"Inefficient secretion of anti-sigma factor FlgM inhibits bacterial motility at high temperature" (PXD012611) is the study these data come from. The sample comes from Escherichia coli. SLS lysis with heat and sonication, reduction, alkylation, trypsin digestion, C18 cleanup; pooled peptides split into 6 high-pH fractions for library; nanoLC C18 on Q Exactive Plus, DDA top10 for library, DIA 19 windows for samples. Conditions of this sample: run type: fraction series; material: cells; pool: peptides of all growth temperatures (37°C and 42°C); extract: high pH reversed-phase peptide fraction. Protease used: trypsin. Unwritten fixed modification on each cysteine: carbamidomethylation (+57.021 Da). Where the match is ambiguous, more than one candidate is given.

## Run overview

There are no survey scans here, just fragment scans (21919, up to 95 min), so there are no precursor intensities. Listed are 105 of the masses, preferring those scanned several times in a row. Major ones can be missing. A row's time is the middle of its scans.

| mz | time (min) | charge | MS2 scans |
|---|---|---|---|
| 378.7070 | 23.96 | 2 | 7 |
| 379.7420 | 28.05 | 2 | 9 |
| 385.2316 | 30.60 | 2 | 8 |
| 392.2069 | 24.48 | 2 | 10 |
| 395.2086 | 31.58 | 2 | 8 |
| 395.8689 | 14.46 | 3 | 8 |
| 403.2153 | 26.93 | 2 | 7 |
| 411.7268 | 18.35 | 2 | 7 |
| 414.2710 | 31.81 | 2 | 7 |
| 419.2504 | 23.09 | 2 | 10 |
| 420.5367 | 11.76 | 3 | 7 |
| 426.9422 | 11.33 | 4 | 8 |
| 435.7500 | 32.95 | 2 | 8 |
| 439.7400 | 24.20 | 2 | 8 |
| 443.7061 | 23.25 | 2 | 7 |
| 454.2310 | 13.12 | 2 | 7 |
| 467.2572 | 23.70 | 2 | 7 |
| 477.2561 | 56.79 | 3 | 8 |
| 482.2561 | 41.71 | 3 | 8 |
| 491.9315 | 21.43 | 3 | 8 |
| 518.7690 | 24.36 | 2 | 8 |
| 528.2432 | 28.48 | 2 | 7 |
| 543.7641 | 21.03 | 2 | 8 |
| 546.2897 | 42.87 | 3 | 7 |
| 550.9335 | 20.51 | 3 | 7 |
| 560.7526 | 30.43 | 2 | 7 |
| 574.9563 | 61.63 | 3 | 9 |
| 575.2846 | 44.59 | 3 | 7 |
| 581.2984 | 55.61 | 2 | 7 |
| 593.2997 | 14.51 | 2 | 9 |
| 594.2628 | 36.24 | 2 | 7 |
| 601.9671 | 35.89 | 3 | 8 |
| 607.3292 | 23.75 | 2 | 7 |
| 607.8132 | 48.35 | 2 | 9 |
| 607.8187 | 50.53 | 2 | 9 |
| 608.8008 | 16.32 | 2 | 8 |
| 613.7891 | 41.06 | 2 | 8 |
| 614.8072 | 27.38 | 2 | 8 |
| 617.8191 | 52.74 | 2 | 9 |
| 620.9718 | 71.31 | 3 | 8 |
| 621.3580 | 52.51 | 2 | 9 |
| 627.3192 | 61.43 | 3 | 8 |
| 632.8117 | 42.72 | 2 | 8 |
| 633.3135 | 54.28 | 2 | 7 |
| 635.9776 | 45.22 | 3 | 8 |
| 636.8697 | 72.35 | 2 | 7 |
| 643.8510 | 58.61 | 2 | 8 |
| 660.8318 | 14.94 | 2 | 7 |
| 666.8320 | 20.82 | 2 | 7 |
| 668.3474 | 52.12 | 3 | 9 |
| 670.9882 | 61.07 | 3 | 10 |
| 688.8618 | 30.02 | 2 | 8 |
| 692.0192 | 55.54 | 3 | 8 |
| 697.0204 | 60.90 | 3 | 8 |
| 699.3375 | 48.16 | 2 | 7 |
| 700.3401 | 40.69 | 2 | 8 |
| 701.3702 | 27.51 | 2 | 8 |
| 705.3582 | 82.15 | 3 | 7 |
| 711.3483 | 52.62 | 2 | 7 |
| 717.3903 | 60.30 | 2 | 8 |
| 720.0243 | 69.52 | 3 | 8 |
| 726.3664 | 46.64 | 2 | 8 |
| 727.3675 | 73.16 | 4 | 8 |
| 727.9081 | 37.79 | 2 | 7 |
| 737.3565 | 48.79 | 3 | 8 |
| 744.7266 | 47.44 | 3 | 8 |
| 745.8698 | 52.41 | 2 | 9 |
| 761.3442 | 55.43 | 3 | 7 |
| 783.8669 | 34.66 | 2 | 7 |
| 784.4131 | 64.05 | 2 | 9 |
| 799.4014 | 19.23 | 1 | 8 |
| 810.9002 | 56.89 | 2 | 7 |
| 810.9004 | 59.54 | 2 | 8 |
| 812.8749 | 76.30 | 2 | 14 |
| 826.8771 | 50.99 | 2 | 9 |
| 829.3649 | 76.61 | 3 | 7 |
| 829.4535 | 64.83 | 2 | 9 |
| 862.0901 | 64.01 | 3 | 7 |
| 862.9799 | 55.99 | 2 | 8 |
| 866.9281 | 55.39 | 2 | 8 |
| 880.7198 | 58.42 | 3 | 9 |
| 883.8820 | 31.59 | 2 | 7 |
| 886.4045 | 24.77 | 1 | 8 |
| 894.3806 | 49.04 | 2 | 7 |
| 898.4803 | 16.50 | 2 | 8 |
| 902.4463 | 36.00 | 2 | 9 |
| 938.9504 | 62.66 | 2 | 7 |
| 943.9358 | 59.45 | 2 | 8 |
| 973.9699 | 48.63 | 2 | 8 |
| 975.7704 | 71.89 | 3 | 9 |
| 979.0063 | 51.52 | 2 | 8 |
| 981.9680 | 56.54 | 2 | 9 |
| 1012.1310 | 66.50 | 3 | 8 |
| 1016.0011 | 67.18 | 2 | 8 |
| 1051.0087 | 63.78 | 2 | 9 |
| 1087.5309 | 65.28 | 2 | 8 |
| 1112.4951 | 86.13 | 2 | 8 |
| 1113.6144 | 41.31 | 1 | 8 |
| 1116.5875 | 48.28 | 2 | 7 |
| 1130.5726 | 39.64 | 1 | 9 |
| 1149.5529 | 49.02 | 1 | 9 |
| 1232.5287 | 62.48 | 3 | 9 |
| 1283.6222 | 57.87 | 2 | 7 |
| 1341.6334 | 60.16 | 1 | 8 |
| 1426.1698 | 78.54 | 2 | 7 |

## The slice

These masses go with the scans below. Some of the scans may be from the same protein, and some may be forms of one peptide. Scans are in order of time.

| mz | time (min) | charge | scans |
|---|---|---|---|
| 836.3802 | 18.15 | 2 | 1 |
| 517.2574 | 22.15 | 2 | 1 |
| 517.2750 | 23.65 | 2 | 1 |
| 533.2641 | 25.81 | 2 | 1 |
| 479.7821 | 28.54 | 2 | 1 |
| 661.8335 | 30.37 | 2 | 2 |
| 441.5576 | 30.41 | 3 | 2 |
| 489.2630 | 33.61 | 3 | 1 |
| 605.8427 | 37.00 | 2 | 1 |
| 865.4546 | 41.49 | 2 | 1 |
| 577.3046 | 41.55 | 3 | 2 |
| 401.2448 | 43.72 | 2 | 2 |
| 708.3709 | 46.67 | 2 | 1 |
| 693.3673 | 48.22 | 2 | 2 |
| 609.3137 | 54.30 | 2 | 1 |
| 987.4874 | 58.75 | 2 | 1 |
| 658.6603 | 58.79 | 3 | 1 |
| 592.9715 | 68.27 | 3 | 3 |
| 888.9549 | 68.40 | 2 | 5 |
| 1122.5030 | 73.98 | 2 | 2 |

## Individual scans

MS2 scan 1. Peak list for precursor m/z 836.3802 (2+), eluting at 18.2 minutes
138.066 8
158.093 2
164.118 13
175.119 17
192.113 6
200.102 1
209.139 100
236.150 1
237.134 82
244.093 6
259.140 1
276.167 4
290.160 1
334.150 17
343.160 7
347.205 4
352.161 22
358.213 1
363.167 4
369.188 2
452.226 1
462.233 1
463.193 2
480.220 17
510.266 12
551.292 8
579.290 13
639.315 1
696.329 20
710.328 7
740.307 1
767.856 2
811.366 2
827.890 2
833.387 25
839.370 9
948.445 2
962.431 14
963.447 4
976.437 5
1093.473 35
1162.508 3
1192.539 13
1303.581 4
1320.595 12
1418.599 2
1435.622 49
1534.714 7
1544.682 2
Proposed peptides:
1. HVDQVMEHGEYATR, 99%
From: Transcription-repair-coupling factor (mfd, P30958)
Matched peaks: 209.139 is a2+, 237.134 is b2+, 1435.622 is y12+, 1093.473 is y9+, 833.387 is y7+, 352.161 is b3+, 696.329 is y6+, 175.119 is y1+, 480.220 is b4+, 334.150 is b3-H2O+, 962.431 is y8+, 579.290 is b5+, 1192.539 is y10+, 1320.595 is y11+, 510.266 is y4+, 839.370 is b7+, 551.292 is a5+, 343.160 is internal-VDQ, 710.328 is b6+, 1534.714 is y13+, 244.093 is internal-DQ, 976.437 is b8+, 347.205 is y3+, 276.167 is y2+, 1303.581 is y11-NH3+, 1162.508 is b10+, 1418.599 is y12-NH3+, 463.193 is b4-NH3+, 767.856 is y13++, 158.093 is y1-NH3+, 639.315 is y5+, 452.226 is a4+, 259.140 is y2-NH3+

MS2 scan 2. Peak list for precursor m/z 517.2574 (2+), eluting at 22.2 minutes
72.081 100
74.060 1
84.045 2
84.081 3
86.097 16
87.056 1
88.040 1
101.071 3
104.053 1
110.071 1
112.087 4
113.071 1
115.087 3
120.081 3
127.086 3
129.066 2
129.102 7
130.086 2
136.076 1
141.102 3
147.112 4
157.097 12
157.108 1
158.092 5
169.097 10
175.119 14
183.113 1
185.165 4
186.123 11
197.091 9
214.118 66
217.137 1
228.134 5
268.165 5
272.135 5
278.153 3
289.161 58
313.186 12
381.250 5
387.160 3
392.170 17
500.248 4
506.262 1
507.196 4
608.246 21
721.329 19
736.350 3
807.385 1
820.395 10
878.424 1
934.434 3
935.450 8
Proposed peptides:
1. VNVITDGCR, 99%
From: Nicotinamidase (pncA, P21369)
Matched peaks: 72.081 is imm. V, 214.118 is b2+, 608.246 is y5+, 721.329 is y6+, 392.170 is y3+, 86.097 is imm. L/I, 175.119 is y1+, 313.186 is b3+, 186.123 is a2+, 820.395 is y7+, 197.091 is b2-NH3+, 158.092 is y1-NH3+, 507.196 is y4+, 112.087 is imm. R-NH3, 934.434 is y8+, 74.060 is imm. T, 157.108 is y1-H2O+, 88.040 is imm. D, 87.056 is imm. N
Apparently also in the isolation window: VGAATEVEMK, 2+, precursor 517.76. Ions: 147.112 is y1+, 157.097 is b2+, 228.134 is b3+, 278.153 is y2+, 506.262 is y4+, 736.350 is y6+, 807.385 is y7+, 878.424 is y8+, 935.450 is y9+

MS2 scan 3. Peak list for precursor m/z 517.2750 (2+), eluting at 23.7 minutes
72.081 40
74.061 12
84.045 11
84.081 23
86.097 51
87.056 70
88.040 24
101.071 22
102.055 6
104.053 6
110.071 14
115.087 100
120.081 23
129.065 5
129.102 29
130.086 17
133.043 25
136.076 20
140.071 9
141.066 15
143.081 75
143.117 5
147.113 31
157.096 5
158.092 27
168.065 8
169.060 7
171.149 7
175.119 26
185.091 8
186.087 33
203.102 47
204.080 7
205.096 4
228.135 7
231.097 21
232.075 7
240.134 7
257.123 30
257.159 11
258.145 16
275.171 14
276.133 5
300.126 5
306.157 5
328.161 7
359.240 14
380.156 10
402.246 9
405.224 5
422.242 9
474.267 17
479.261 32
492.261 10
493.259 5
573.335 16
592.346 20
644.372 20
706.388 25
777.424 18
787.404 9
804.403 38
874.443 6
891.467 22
Proposed peptides:
1. AANANLGFQK, 99%
From: Transcription-repair-coupling factor (mfd, P30958)
Matched peaks: 115.087 is a2+, 143.081 is b2+, 87.056 is imm. N, 86.097 is imm. L/I, 186.087 is internal-AN, 479.261 is y4+, 147.113 is y1+, 257.123 is b3+, 129.102 is y1-H2O+, 158.092 is internal-AN-CO, 706.388 is y6+, 120.081 is imm. F, 84.081 is imm. K-NH3, 891.467 is y8+, 101.071 is imm. Q, 592.346 is y5+, 777.424 is y7+, 130.086 is y1-NH3+, 258.145 is y2-NH3+, 275.171 is y2+, 84.045 is imm. Q-NH3, 257.159 is y2-H2O+, 422.242 is y3+, 328.161 is b4+, 228.135 is internal-NL, 874.443 is y8-NH3+, 276.133 is internal-FQ, 205.096 is internal-GF
Apparently also in the isolation window: TECAVDAIR, 2+, precursor 517.75. Ions: 175.119 is y1+, 231.097 is b2+, 359.240 is y3+, 474.267 is y4+, 573.335 is y5+, 644.372 is y6+, 804.403 is y7+

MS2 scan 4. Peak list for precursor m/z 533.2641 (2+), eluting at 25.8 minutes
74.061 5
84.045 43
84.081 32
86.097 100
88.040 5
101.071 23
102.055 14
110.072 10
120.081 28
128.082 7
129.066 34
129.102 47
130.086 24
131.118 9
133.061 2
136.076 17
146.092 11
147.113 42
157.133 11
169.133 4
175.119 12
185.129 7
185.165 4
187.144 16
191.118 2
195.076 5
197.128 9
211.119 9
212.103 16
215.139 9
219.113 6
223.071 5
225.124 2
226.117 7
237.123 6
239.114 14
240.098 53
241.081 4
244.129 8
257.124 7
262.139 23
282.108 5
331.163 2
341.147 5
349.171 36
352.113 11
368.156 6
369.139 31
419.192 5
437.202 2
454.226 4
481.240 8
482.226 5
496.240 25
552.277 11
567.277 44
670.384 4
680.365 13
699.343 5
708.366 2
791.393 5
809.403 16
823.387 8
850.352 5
Proposed peptides:
1. QQEIAFSDK, 99%
From: Lysine/arginine/ornithine-binding periplasmic protein (argT, P09551)
Matched peaks: 86.097 is imm. L/I, 240.098 is b2-NH3+, 129.102 is y1-H2O+, 567.277 is y5+, 84.045 is imm. E-H2O, 147.113 is y1+, 349.171 is y3+, 84.081 is imm. K-NH3, 369.139 is b3-NH3+, 120.081 is imm. F, 496.240 is y4+, 130.086 is y1-NH3+, 101.071 is a1+, 262.139 is y2+, 809.403 is y7+, 239.114 is b2-H2O+, 102.055 is imm. E, 680.365 is y6+, 552.277 is b5-H2O+, 157.133 is internal-IA-CO, 481.240 is b4-H2O+, 244.129 is y2-H2O+, 257.124 is b2+, 185.129 is internal-IA, 219.113 is internal-AF, 368.156 is b3-H2O+, 699.343 is b6-H2O+, 88.040 is imm. D, 482.226 is b4-NH3+, 791.393 is y7-H2O+, 331.163 is y3-H2O+, 191.118 is internal-AF-CO

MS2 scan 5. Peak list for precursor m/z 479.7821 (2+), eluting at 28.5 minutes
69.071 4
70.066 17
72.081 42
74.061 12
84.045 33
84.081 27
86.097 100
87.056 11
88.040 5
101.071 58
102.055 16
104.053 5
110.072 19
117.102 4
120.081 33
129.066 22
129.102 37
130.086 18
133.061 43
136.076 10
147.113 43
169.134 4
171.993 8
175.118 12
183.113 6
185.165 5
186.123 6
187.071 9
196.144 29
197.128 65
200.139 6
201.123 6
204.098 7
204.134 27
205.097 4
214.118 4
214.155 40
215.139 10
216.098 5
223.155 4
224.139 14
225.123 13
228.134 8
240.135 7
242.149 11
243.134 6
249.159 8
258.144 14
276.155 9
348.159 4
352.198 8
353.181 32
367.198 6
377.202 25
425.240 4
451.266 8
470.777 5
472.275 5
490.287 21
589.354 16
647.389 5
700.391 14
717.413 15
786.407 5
Proposed peptides:
1. QIQVLTEK, 99%
From: Protein FlxA (flxA, P77609)
Matched peaks: 86.097 is imm. L/I, 197.128 is internal-LT-H2O, 101.071 is a1+, 147.113 is y1+, 72.081 is imm. V, 214.155 is a2+, 129.102 is y1-H2O+, 84.045 is imm. E-H2O, 353.181 is b3-NH3+, 84.081 is imm. K-NH3, 377.202 is y3+, 490.287 is y4+, 130.086 is y1-NH3+, 589.354 is y5+, 102.055 is imm. E, 717.413 is y6+, 224.139 is b2-H2O+, 700.391 is y6-NH3+, 258.144 is y2-H2O+, 225.123 is b2-NH3+, 74.061 is imm. T, 242.149 is b2+, 215.139 is internal-LT, 276.155 is y2+, 352.198 is b3-H2O+, 451.266 is b4-H2O+, 228.134 is internal-QV, 200.139 is internal-QV-CO, 472.275 is y4-H2O+, 470.777 is p-H2O++

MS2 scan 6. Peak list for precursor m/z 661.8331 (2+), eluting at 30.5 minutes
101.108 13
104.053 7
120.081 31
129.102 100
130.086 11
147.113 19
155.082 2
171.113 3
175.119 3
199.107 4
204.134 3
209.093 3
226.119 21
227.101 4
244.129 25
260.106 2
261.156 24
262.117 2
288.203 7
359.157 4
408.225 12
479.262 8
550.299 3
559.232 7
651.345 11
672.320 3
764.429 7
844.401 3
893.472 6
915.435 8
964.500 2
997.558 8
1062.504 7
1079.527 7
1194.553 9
Proposed peptides:
1. KDDAELTAAFNK, 99%
From: Lysine/arginine/ornithine-binding periplasmic protein (argT, P09551)
Matched peaks: 129.102 is y1-H2O+, 120.081 is imm. F, 244.129 is b2+, 261.156 is y2+, 226.119 is b2-H2O+, 147.113 is y1+, 101.108 is a1+, 408.225 is y3+, 651.345 is y6+, 130.086 is y1-NH3+, 1194.553 is y11+, 915.435 is b9+, 479.262 is y4+, 1079.527 is y10+, 1062.504 is b10+, 764.429 is y7+, 559.232 is b5+, 893.472 is y8+, 227.101 is b2-NH3+, 359.157 is b3+, 550.299 is y5+, 672.320 is b6+, 844.401 is b8+, 964.500 is y9+, 262.117 is internal-FN

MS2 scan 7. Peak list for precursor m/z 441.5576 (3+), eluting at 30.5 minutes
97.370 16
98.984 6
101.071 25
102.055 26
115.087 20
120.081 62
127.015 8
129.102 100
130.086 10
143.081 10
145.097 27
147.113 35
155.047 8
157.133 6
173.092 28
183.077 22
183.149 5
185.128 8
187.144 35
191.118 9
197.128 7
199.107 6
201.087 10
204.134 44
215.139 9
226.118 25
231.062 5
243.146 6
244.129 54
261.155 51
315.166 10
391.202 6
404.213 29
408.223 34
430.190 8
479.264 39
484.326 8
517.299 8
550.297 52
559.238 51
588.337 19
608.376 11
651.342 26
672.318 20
Same neutral mass as scan 6, at another charge and at about the same time. Recurring here: scan 6's b5+, b6+, y1+, y2+, y3+, y4+, y5+ and y6+.
Proposed peptides:
1. KDDAELTAAFNK, 99%
From: Lysine/arginine/ornithine-binding periplasmic protein (argT, P09551)
Matched peaks: 129.102 is y1-H2O+, 120.081 is imm. F, 244.129 is b2+, 550.297 is y5+, 559.238 is b5+, 261.155 is y2+, 479.264 is y4+, 187.144 is internal-LT-CO, 147.113 is y1+, 408.223 is y3+, 173.092 is internal-TA, 145.097 is internal-TA-CO, 102.055 is imm. E, 651.342 is y6+, 226.118 is b2-H2O+, 183.077 is internal-AE-H2O, 672.318 is b6+, 115.087 is internal-AA-CO, 143.081 is internal-AA, 201.087 is internal-AE, 130.086 is y1-NH3+, 215.139 is internal-LT, 430.190 is b4+, 197.128 is internal-LT-H2O, 243.146 is y2-H2O+, 391.202 is y3-NH3+, 231.062 is internal-DD
Apparently also in the isolation window: TPKPIAQALAEGK, 3+, precursor 441.93. Ions: 199.107 is b2+, 204.134 is y2+, 404.213 is y4+, 517.299 is y5+, 588.337 is y6+, 608.376 is b6+

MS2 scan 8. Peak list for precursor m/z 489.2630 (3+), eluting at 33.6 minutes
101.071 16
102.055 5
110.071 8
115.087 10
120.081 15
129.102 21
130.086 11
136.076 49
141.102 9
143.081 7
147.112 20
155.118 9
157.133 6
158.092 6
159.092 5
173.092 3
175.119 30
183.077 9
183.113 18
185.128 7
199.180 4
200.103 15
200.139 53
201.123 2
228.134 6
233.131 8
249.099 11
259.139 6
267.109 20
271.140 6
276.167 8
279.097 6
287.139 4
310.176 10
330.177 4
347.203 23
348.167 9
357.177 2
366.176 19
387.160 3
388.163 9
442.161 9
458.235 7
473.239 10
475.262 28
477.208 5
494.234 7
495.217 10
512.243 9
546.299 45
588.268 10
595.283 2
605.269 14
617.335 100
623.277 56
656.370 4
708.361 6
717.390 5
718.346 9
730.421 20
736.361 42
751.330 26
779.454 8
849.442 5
Proposed peptides:
1. EHVEQILAAQATR, 99%
From: Dephospho-CoA kinase (coaE, P0A6J0)
Matched peaks: 617.335 is y6+, 623.277 is b5+, 546.299 is y5+, 736.361 is b6+, 175.119 is y1+, 475.262 is y4+, 347.203 is y3+, 267.109 is b2+, 730.421 is y7+, 366.176 is b3+, 101.071 is imm. Q, 200.103 is internal-AQ, 605.269 is b5-H2O+, 249.099 is b2-H2O+, 495.217 is b4+, 115.087 is internal-AA-CO, 718.346 is b6-H2O+, 348.167 is b3-H2O+, 110.071 is imm. H, 276.167 is y2+, 143.081 is internal-AA, 494.234 is internal-HVEQ, 185.128 is internal-LA, 458.235 is y4-NH3+, 259.139 is y2-NH3+, 157.133 is internal-LA-CO, 158.092 is y1-NH3+, 708.361 is a6+, 271.140 is internal-AAQ, 849.442 is b7+, 477.208 is b4-H2O+, 102.055 is a1+, 330.177 is y3-NH3+, 173.092 is internal-AT, 595.283 is a5+, 357.177 is internal-VEQ

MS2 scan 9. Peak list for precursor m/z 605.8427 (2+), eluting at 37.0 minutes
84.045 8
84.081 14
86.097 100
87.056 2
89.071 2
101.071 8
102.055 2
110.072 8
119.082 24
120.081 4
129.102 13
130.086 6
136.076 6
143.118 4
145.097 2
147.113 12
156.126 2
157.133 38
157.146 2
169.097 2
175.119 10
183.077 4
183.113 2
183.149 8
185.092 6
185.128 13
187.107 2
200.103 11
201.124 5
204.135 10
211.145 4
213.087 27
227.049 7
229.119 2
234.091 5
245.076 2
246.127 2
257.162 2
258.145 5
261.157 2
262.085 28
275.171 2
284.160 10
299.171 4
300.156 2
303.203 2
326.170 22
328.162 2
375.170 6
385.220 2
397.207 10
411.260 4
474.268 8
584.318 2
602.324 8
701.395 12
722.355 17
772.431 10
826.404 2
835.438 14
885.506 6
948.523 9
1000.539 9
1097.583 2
Proposed peptides:
1. LPDLAVQAQQK, 99%
From: Transcription-repair-coupling factor (mfd, P30958)
Matched peaks: 86.097 is imm. L/I, 326.170 is b3+, 84.081 is imm. K-NH3, 129.102 is y1-H2O+, 701.395 is y6+, 147.113 is y1+, 397.207 is internal-PDLA, 772.431 is y7+, 1000.539 is y9+, 101.071 is imm. Q, 602.324 is y5+, 183.149 is a2+, 474.268 is y4+, 84.045 is imm. Q-NH3, 885.506 is y8+, 130.086 is y1-NH3+, 258.145 is y2-NH3+, 299.171 is internal-AVQ, 211.145 is b2+, 257.162 is y2-H2O+, 275.171 is y2+, 328.162 is internal-QAQ, 1097.583 is y10+, 300.156 is internal-DLA, 385.220 is y3-H2O+

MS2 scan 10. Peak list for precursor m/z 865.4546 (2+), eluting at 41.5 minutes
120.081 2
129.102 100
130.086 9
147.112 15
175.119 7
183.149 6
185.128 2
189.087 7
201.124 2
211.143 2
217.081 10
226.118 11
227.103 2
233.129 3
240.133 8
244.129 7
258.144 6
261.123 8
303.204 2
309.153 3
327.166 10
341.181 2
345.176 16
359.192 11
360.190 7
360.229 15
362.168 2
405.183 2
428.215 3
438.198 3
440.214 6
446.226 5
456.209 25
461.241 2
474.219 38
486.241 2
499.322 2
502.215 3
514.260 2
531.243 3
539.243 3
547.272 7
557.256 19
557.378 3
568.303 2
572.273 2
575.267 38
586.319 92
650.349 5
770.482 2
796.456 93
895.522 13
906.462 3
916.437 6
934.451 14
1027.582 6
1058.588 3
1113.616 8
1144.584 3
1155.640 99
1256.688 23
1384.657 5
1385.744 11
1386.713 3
Proposed peptides:
1. TDKETPYVPIPEGGVK, 99%
From: Pyruvate/proton symporter BtsT (btsT, P39396)
Matched peaks: 129.102 is y1-H2O+, 1155.640 is y11+, 796.456 is y8+, 586.319 is y6+, 474.219 is b4+, 575.267 is b5+, 456.209 is b4-H2O+, 1256.688 is y12+, 557.256 is b5-H2O+, 345.176 is b3+, 147.112 is y1+, 934.451 is b8+, 895.522 is y9+, 359.192 is internal-KET, 217.081 is b2+, 327.166 is b3-H2O+, 130.086 is y1-NH3+, 261.123 is internal-PY, 240.133 is internal-KE-H2O, 244.129 is internal-DK, 360.190 is internal-PYV, 189.087 is a2+, 547.272 is a5+, 183.149 is internal-PI-CO, 258.144 is internal-KE, 916.437 is b8-H2O+, 440.214 is internal-PEGGV, 446.226 is a4+, 1058.588 is y10+, 1144.584 is b10+, 906.462 is a8+, 233.129 is internal-PY-CO, 461.241 is internal-TPYV, 227.103 is internal-PE, 568.303 is y6-H2O+, 303.204 is y3+, 362.168 is internal-TPY, 211.143 is internal-PI, 341.181 is internal-KET-H2O

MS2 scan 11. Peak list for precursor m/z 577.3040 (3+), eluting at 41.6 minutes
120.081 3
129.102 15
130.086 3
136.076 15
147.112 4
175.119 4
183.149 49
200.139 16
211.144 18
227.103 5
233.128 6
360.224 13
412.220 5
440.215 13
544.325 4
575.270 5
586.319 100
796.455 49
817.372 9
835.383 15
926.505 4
The same neutral mass as scan 10, in a different charge state and at about the same time. Recurring here: that scan's b5+, y1+, y6+ and y8+.
Proposed peptides:
1. TDKETPYVPIPEGGVK, 90%
From: Pyruvate/proton symporter BtsT (btsT, P39396)
Matched peaks: 586.319 is y6+, 796.455 is y8+, 183.149 is internal-PI-CO, 211.144 is internal-PI, 129.102 is y1-H2O+, 136.076 is imm. Y, 835.383 is b7+, 440.215 is internal-PEGGV, 360.224 is y4+, 817.372 is b7-H2O+, 575.270 is b5+, 227.103 is internal-PE, 147.112 is y1+, 130.086 is y1-NH3+

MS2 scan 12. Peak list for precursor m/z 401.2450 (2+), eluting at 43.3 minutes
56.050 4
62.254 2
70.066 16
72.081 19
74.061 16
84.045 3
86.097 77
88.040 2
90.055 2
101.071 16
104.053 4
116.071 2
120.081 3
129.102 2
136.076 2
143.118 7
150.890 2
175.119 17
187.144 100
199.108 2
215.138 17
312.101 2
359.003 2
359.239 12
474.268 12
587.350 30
Proposed peptides:
1. TLLDIAR, 95%
From: Transcription-repair-coupling factor (mfd, P30958)
Matched peaks: 187.144 is a2+, 86.097 is imm. L/I, 587.350 is y5+, 175.119 is y1+, 215.138 is b2+, 74.061 is a1+, 359.239 is y3+, 474.268 is y4+, 88.040 is imm. D

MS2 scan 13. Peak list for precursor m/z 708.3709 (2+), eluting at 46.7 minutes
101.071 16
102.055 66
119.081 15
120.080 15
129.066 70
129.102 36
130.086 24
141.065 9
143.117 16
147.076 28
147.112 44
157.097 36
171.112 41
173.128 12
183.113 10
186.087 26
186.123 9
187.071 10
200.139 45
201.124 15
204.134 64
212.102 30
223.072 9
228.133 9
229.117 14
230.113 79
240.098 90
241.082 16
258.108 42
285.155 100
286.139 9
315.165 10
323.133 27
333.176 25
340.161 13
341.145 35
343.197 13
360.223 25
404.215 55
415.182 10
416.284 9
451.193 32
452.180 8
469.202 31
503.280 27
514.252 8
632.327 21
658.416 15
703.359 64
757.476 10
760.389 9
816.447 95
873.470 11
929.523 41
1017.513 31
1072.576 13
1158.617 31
Proposed peptides:
1. EQTQILAEVAEGK, 99%
From: Transcription-repair-coupling factor (mfd, P30958)
Matched peaks: 816.447 is y8+, 240.098 is b2-H2O+, 230.113 is a2+, 102.055 is a1+, 703.359 is y7+, 204.134 is y2+, 404.215 is y4+, 147.112 is y1+, 258.108 is b2+, 171.112 is internal-VA, 929.523 is y9+, 129.102 is y1-H2O+, 341.145 is b3-H2O+, 469.202 is b4-H2O+, 1158.617 is y11+, 503.280 is y5+, 333.176 is y3+, 130.086 is y1-NH3+, 632.327 is y6+, 143.117 is internal-VA-CO, 101.071 is imm. Q, 241.082 is b2-NH3+, 201.124 is internal-EV-CO, 229.117 is internal-EV, 343.197 is internal-TQI, 187.071 is internal-EG, 315.165 is y3-H2O+, 186.123 is y2-H2O+

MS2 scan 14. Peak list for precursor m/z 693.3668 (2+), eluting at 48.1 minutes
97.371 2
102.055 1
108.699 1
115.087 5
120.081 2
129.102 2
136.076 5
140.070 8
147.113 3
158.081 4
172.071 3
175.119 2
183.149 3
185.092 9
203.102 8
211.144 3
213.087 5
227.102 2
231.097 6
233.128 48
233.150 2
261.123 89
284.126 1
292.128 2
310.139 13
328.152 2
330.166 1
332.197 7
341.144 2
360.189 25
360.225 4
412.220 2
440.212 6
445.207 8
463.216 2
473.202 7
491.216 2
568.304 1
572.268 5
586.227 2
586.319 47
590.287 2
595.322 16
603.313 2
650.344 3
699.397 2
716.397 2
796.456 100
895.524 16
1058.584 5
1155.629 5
Relative to scan 11, the neutral mass is about 344.17 Da lighter. The peaks in common include scan 11's y1+, y4+, y6+ and y8+. Moved by the same mass: scan 11's b5+ to 231.097 (b2+ here), b7+ to 491.216 (b4+ here).
Proposed peptides:
1. ETPYVPIPEGGVK, 99%
From: Pyruvate/proton symporter BtsT (btsT, P39396)
Matched peaks: 796.456 is y8+, 261.123 is internal-PY, 233.128 is internal-PY-CO, 586.319 is y6+, 360.189 is internal-PYV, 895.524 is y9+, 310.139 is b3-H2O+, 203.102 is a2+, 473.202 is b4-H2O+, 440.212 is internal-PEGGV, 231.097 is b2+, 1155.629 is y11+, 136.076 is imm. Y, 213.087 is b2-H2O+, 1058.584 is y10+, 572.268 is b5-H2O+, 360.225 is y4+, 147.113 is y1+, 183.149 is internal-PI-CO, 211.144 is internal-PI, 491.216 is b4+, 129.102 is y1-H2O+, 227.102 is internal-PE, 699.397 is y7+, 463.216 is a4+, 341.144 is internal-PEGG, 590.287 is b5+, 328.152 is b3+, 284.126 is internal-PEG, 568.304 is y6-H2O+, 102.055 is a1+

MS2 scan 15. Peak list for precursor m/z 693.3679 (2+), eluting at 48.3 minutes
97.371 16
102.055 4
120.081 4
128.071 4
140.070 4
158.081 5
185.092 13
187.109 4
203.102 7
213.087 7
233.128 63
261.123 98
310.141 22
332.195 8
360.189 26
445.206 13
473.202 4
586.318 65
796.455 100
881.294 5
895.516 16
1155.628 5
Same precursor as scan 14 and at about the same time. Shared peaks include scan 14's y6+, y8+, y9+ and y11+.
Proposed peptides:
1. ETPYVPIPEGGVK, 90%
From: Pyruvate/proton symporter BtsT (btsT, P39396)
Matched peaks: 796.455 is y8+, 261.123 is internal-PY, 586.318 is y6+, 233.128 is internal-PY-CO, 360.189 is internal-PYV, 310.141 is b3-H2O+, 895.516 is y9+, 213.087 is b2-H2O+, 203.102 is a2+, 1155.628 is y11+, 473.202 is b4-H2O+, 102.055 is a1+

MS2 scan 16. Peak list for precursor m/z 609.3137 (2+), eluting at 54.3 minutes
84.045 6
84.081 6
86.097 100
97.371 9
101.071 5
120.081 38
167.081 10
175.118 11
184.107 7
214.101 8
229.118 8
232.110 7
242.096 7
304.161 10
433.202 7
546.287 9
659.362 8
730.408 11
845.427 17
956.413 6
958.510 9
Proposed peptides:
1. QMLDAIIEER, 99%
From: 23S rRNA 5-hydroxycytidine C2501 synthase (rlhA, P76104)
Matched peaks: 86.097 is imm. L/I, 845.427 is y7+, 175.118 is y1+, 730.408 is y6+, 304.161 is y2+, 958.510 is y8+, 546.287 is y4+, 229.118 is internal-LD, 659.362 is y5+, 433.202 is y3+, 242.096 is b2-H2O+, 232.110 is a2+, 84.045 is imm. E-H2O, 101.071 is a1+

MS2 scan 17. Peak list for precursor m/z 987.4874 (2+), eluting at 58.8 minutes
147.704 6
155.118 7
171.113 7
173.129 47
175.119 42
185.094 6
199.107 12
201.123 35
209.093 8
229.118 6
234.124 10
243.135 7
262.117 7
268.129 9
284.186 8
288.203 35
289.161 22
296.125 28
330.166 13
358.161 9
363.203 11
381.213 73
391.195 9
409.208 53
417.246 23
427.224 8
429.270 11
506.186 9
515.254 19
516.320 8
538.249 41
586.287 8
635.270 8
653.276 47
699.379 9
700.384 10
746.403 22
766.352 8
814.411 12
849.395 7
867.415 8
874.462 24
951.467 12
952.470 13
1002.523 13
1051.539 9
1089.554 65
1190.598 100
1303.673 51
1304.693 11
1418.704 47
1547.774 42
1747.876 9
Proposed peptides:
1. EPSLEDLTSQQTEVELR, 99%
From: Transcription-repair-coupling factor (mfd, P30958)
Matched peaks: 1190.598 is y10+, 1089.554 is y9+, 409.208 is b4-H2O+, 1303.673 is y11+, 1418.704 is y12+, 173.129 is internal-SL-CO, 653.276 is b6-H2O+, 1547.774 is y13+, 175.119 is y1+, 538.249 is b5-H2O+, 201.123 is internal-SL, 288.203 is y2+, 296.125 is b3-H2O+, 874.462 is y7+, 417.246 is y3+, 746.403 is y6+, 330.166 is internal-SLE, 1002.523 is y8+, 199.107 is a2+, 358.161 is internal-LED, 1747.876 is y15+, 516.320 is y4+, 427.224 is b4+, 209.093 is b2-H2O+, 867.415 is b8-H2O+, 766.352 is b7-H2O+, 243.135 is internal-LE, 229.118 is internal-DL, 185.094 is internal-PS

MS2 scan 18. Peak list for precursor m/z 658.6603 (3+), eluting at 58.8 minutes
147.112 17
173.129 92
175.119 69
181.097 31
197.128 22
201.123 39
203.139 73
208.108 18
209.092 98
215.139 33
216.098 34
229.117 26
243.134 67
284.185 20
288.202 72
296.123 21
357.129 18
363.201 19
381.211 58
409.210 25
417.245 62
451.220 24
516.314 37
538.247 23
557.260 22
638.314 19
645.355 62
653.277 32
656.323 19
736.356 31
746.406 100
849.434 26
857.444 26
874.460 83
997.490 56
The same neutral mass as scan 17, at another charge and at about the same time. The peaks in common include scan 17's y1+, y2+, y3+, y4+, y6+ and y7+.
Proposed peptides:
1. EPSLEDLTSQQTEVELR, 90%
From: Transcription-repair-coupling factor (mfd, P30958)
Matched peaks: 746.406 is y6+, 209.092 is b2-H2O+, 173.129 is internal-SL-CO, 874.460 is y7+, 288.202 is y2+, 175.119 is y1+, 243.134 is internal-LE, 417.245 is y3+, 645.355 is y5+, 201.123 is internal-SL, 516.314 is y4+, 216.098 is internal-SQ, 215.139 is internal-LT, 653.277 is b6-H2O+, 857.444 is y7-NH3+, 229.117 is internal-DL, 409.210 is b4-H2O+, 538.247 is b5-H2O+, 197.128 is internal-LT-H2O, 296.123 is b3-H2O+

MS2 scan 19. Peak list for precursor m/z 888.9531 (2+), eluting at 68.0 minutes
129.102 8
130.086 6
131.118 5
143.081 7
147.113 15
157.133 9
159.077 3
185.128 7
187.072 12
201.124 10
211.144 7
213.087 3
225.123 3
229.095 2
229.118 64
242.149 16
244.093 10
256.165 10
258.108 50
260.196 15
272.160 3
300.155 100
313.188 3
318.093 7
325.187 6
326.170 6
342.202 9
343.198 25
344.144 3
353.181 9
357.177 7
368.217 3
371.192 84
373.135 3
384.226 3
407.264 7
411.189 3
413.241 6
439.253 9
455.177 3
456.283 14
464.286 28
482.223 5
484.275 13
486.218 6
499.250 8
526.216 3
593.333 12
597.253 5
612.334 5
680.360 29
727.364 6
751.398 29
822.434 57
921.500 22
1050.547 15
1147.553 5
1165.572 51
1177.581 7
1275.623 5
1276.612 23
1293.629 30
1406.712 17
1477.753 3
Proposed peptides:
1. LDAALQDEVAASEGFLK, 99%
From: Lysine/arginine/ornithine-binding periplasmic protein (argT, P09551)
Matched peaks: 300.155 is b3+, 371.192 is b4+, 229.118 is b2+, 822.434 is y8+, 1165.572 is y11+, 258.108 is internal-DAA, 1293.629 is y12+, 751.398 is y7+, 680.360 is y6+, 464.286 is y4+, 343.198 is a4+, 1276.612 is y12-NH3+, 921.500 is y9+, 1406.712 is y13+, 242.149 is internal-LQ, 1050.547 is y10+, 260.196 is y2+, 147.113 is y1+, 456.283 is a5+, 484.275 is b5+, 593.333 is y5+, 187.072 is internal-DA, 256.165 is internal-AAL, 201.124 is a2+, 244.093 is internal-QD, 157.133 is internal-AL-CO, 353.181 is b4-H2O+, 129.102 is y1-H2O+, 357.177 is internal-LQD, 185.128 is internal-AL, 407.264 is y3+, 143.081 is internal-AA, 727.364 is b7+, 486.218 is internal-LQDE, 130.086 is y1-NH3+, 1147.553 is y11-H2O+, 1275.623 is y12-H2O+, 612.334 is b6+, 159.077 is internal-AS, 373.135 is internal-QDE, 272.160 is a3+, 1477.753 is y14+, 344.144 is internal-DEV, 313.188 is internal-ALQ, 384.226 is internal-AALQ

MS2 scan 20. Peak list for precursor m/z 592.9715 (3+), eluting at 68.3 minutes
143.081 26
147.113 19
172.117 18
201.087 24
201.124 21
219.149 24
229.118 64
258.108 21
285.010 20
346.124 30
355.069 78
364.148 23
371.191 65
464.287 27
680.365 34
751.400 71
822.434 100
The same neutral mass as scan 19, at another charge and at about the same time. The peaks in common include that scan's b2+, b4+, y1+, y4+, y6+, y7+ and y8+.
Proposed peptides:
1. LDAALQDEVAASEGFLK, 90%
From: Lysine/arginine/ornithine-binding periplasmic protein (argT, P09551)
Matched peaks: 822.434 is y8+, 751.400 is y7+, 371.191 is b4+, 229.118 is b2+, 680.365 is y6+, 464.287 is y4+, 143.081 is internal-AA, 258.108 is internal-DAA, 201.124 is a2+, 147.113 is y1+

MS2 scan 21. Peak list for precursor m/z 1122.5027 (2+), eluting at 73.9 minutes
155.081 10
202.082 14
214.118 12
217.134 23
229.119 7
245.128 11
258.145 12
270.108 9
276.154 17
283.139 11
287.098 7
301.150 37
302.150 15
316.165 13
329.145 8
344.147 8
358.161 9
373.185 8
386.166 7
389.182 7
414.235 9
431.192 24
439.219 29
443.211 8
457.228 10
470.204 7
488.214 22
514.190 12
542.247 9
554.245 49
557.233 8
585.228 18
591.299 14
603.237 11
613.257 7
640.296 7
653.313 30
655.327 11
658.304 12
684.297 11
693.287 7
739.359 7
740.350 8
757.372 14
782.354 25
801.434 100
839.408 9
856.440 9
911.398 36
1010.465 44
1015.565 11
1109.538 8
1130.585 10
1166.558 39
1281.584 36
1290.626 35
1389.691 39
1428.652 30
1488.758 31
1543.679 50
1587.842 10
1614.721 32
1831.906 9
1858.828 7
Proposed peptides: unassigned
Several fragments fit a peptide of similar m/z: NSVIDEVVVCDTIPLSDEIK, 2+, precursor 1123.07. Ions: 202.082 is b2+, 301.150 is b3+, 414.235 is b4+, 591.299 is y5+, 658.304 is b6+, 757.372 is b7+, 801.434 is y7+, 856.440 is b8+, 1015.565 is y9+, 1290.626 is y11+, 1389.691 is y12+, 1488.758 is y13+, 1831.906 is y16+

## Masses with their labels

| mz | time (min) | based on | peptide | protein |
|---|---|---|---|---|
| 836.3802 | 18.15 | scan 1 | HVDQVMEHGEYATR | mfd |
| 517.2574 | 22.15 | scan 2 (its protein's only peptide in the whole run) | VNVITDGCR | pncA (rests on one peptide) |
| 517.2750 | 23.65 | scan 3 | AANANLGFQK | mfd |
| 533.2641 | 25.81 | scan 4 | QQEIAFSDK | argT |
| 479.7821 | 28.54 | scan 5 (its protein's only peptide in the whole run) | QIQVLTEK | flxA (rests on one peptide) |
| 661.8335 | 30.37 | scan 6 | KDDAELTAAFNK | argT |
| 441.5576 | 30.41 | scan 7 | KDDAELTAAFNK | argT |
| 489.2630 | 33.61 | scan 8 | EHVEQILAAQATR | coaE |
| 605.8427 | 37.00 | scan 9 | LPDLAVQAQQK | mfd |
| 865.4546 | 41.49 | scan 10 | TDKETPYVPIPEGGVK | btsT |
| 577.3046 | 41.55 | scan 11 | TDKETPYVPIPEGGVK | btsT |
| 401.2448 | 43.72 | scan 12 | TLLDIAR | mfd |
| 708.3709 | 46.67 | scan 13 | EQTQILAEVAEGK | mfd |
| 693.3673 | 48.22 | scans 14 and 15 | ETPYVPIPEGGVK | btsT |
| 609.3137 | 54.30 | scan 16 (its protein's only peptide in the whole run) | QMLDAIIEER | rlhA (rests on one peptide) |
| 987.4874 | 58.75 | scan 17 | EPSLEDLTSQQTEVELR | mfd |
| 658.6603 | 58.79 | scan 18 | EPSLEDLTSQQTEVELR | mfd |
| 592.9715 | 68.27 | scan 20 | LDAALQDEVAASEGFLK | argT |
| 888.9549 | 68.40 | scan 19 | LDAALQDEVAASEGFLK | argT |
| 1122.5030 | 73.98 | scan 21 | not assigned | - |

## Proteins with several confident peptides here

- Scans 1, 3, 9, 12, 13, 17 and 18: 6 peptides of Transcription-repair-coupling factor (mfd, P30958). These scans cover residues 152-165, 348-368, 691-703, 991-1007 and 1059-1065 of its 1148 residues.
- Scans 4, 6, 7, 19 and 20: 3 peptides of Lysine/arginine/ornithine-binding periplasmic protein (argT, P09551). These scans cover residues 100-108, 177-193 and 223-234 of its 260 residues.
- Scans 10, 11, 14 and 15: 2 peptides of Pyruvate/proton symporter BtsT (btsT, P39396). These scans cover residues 696-711 of its 716 residues.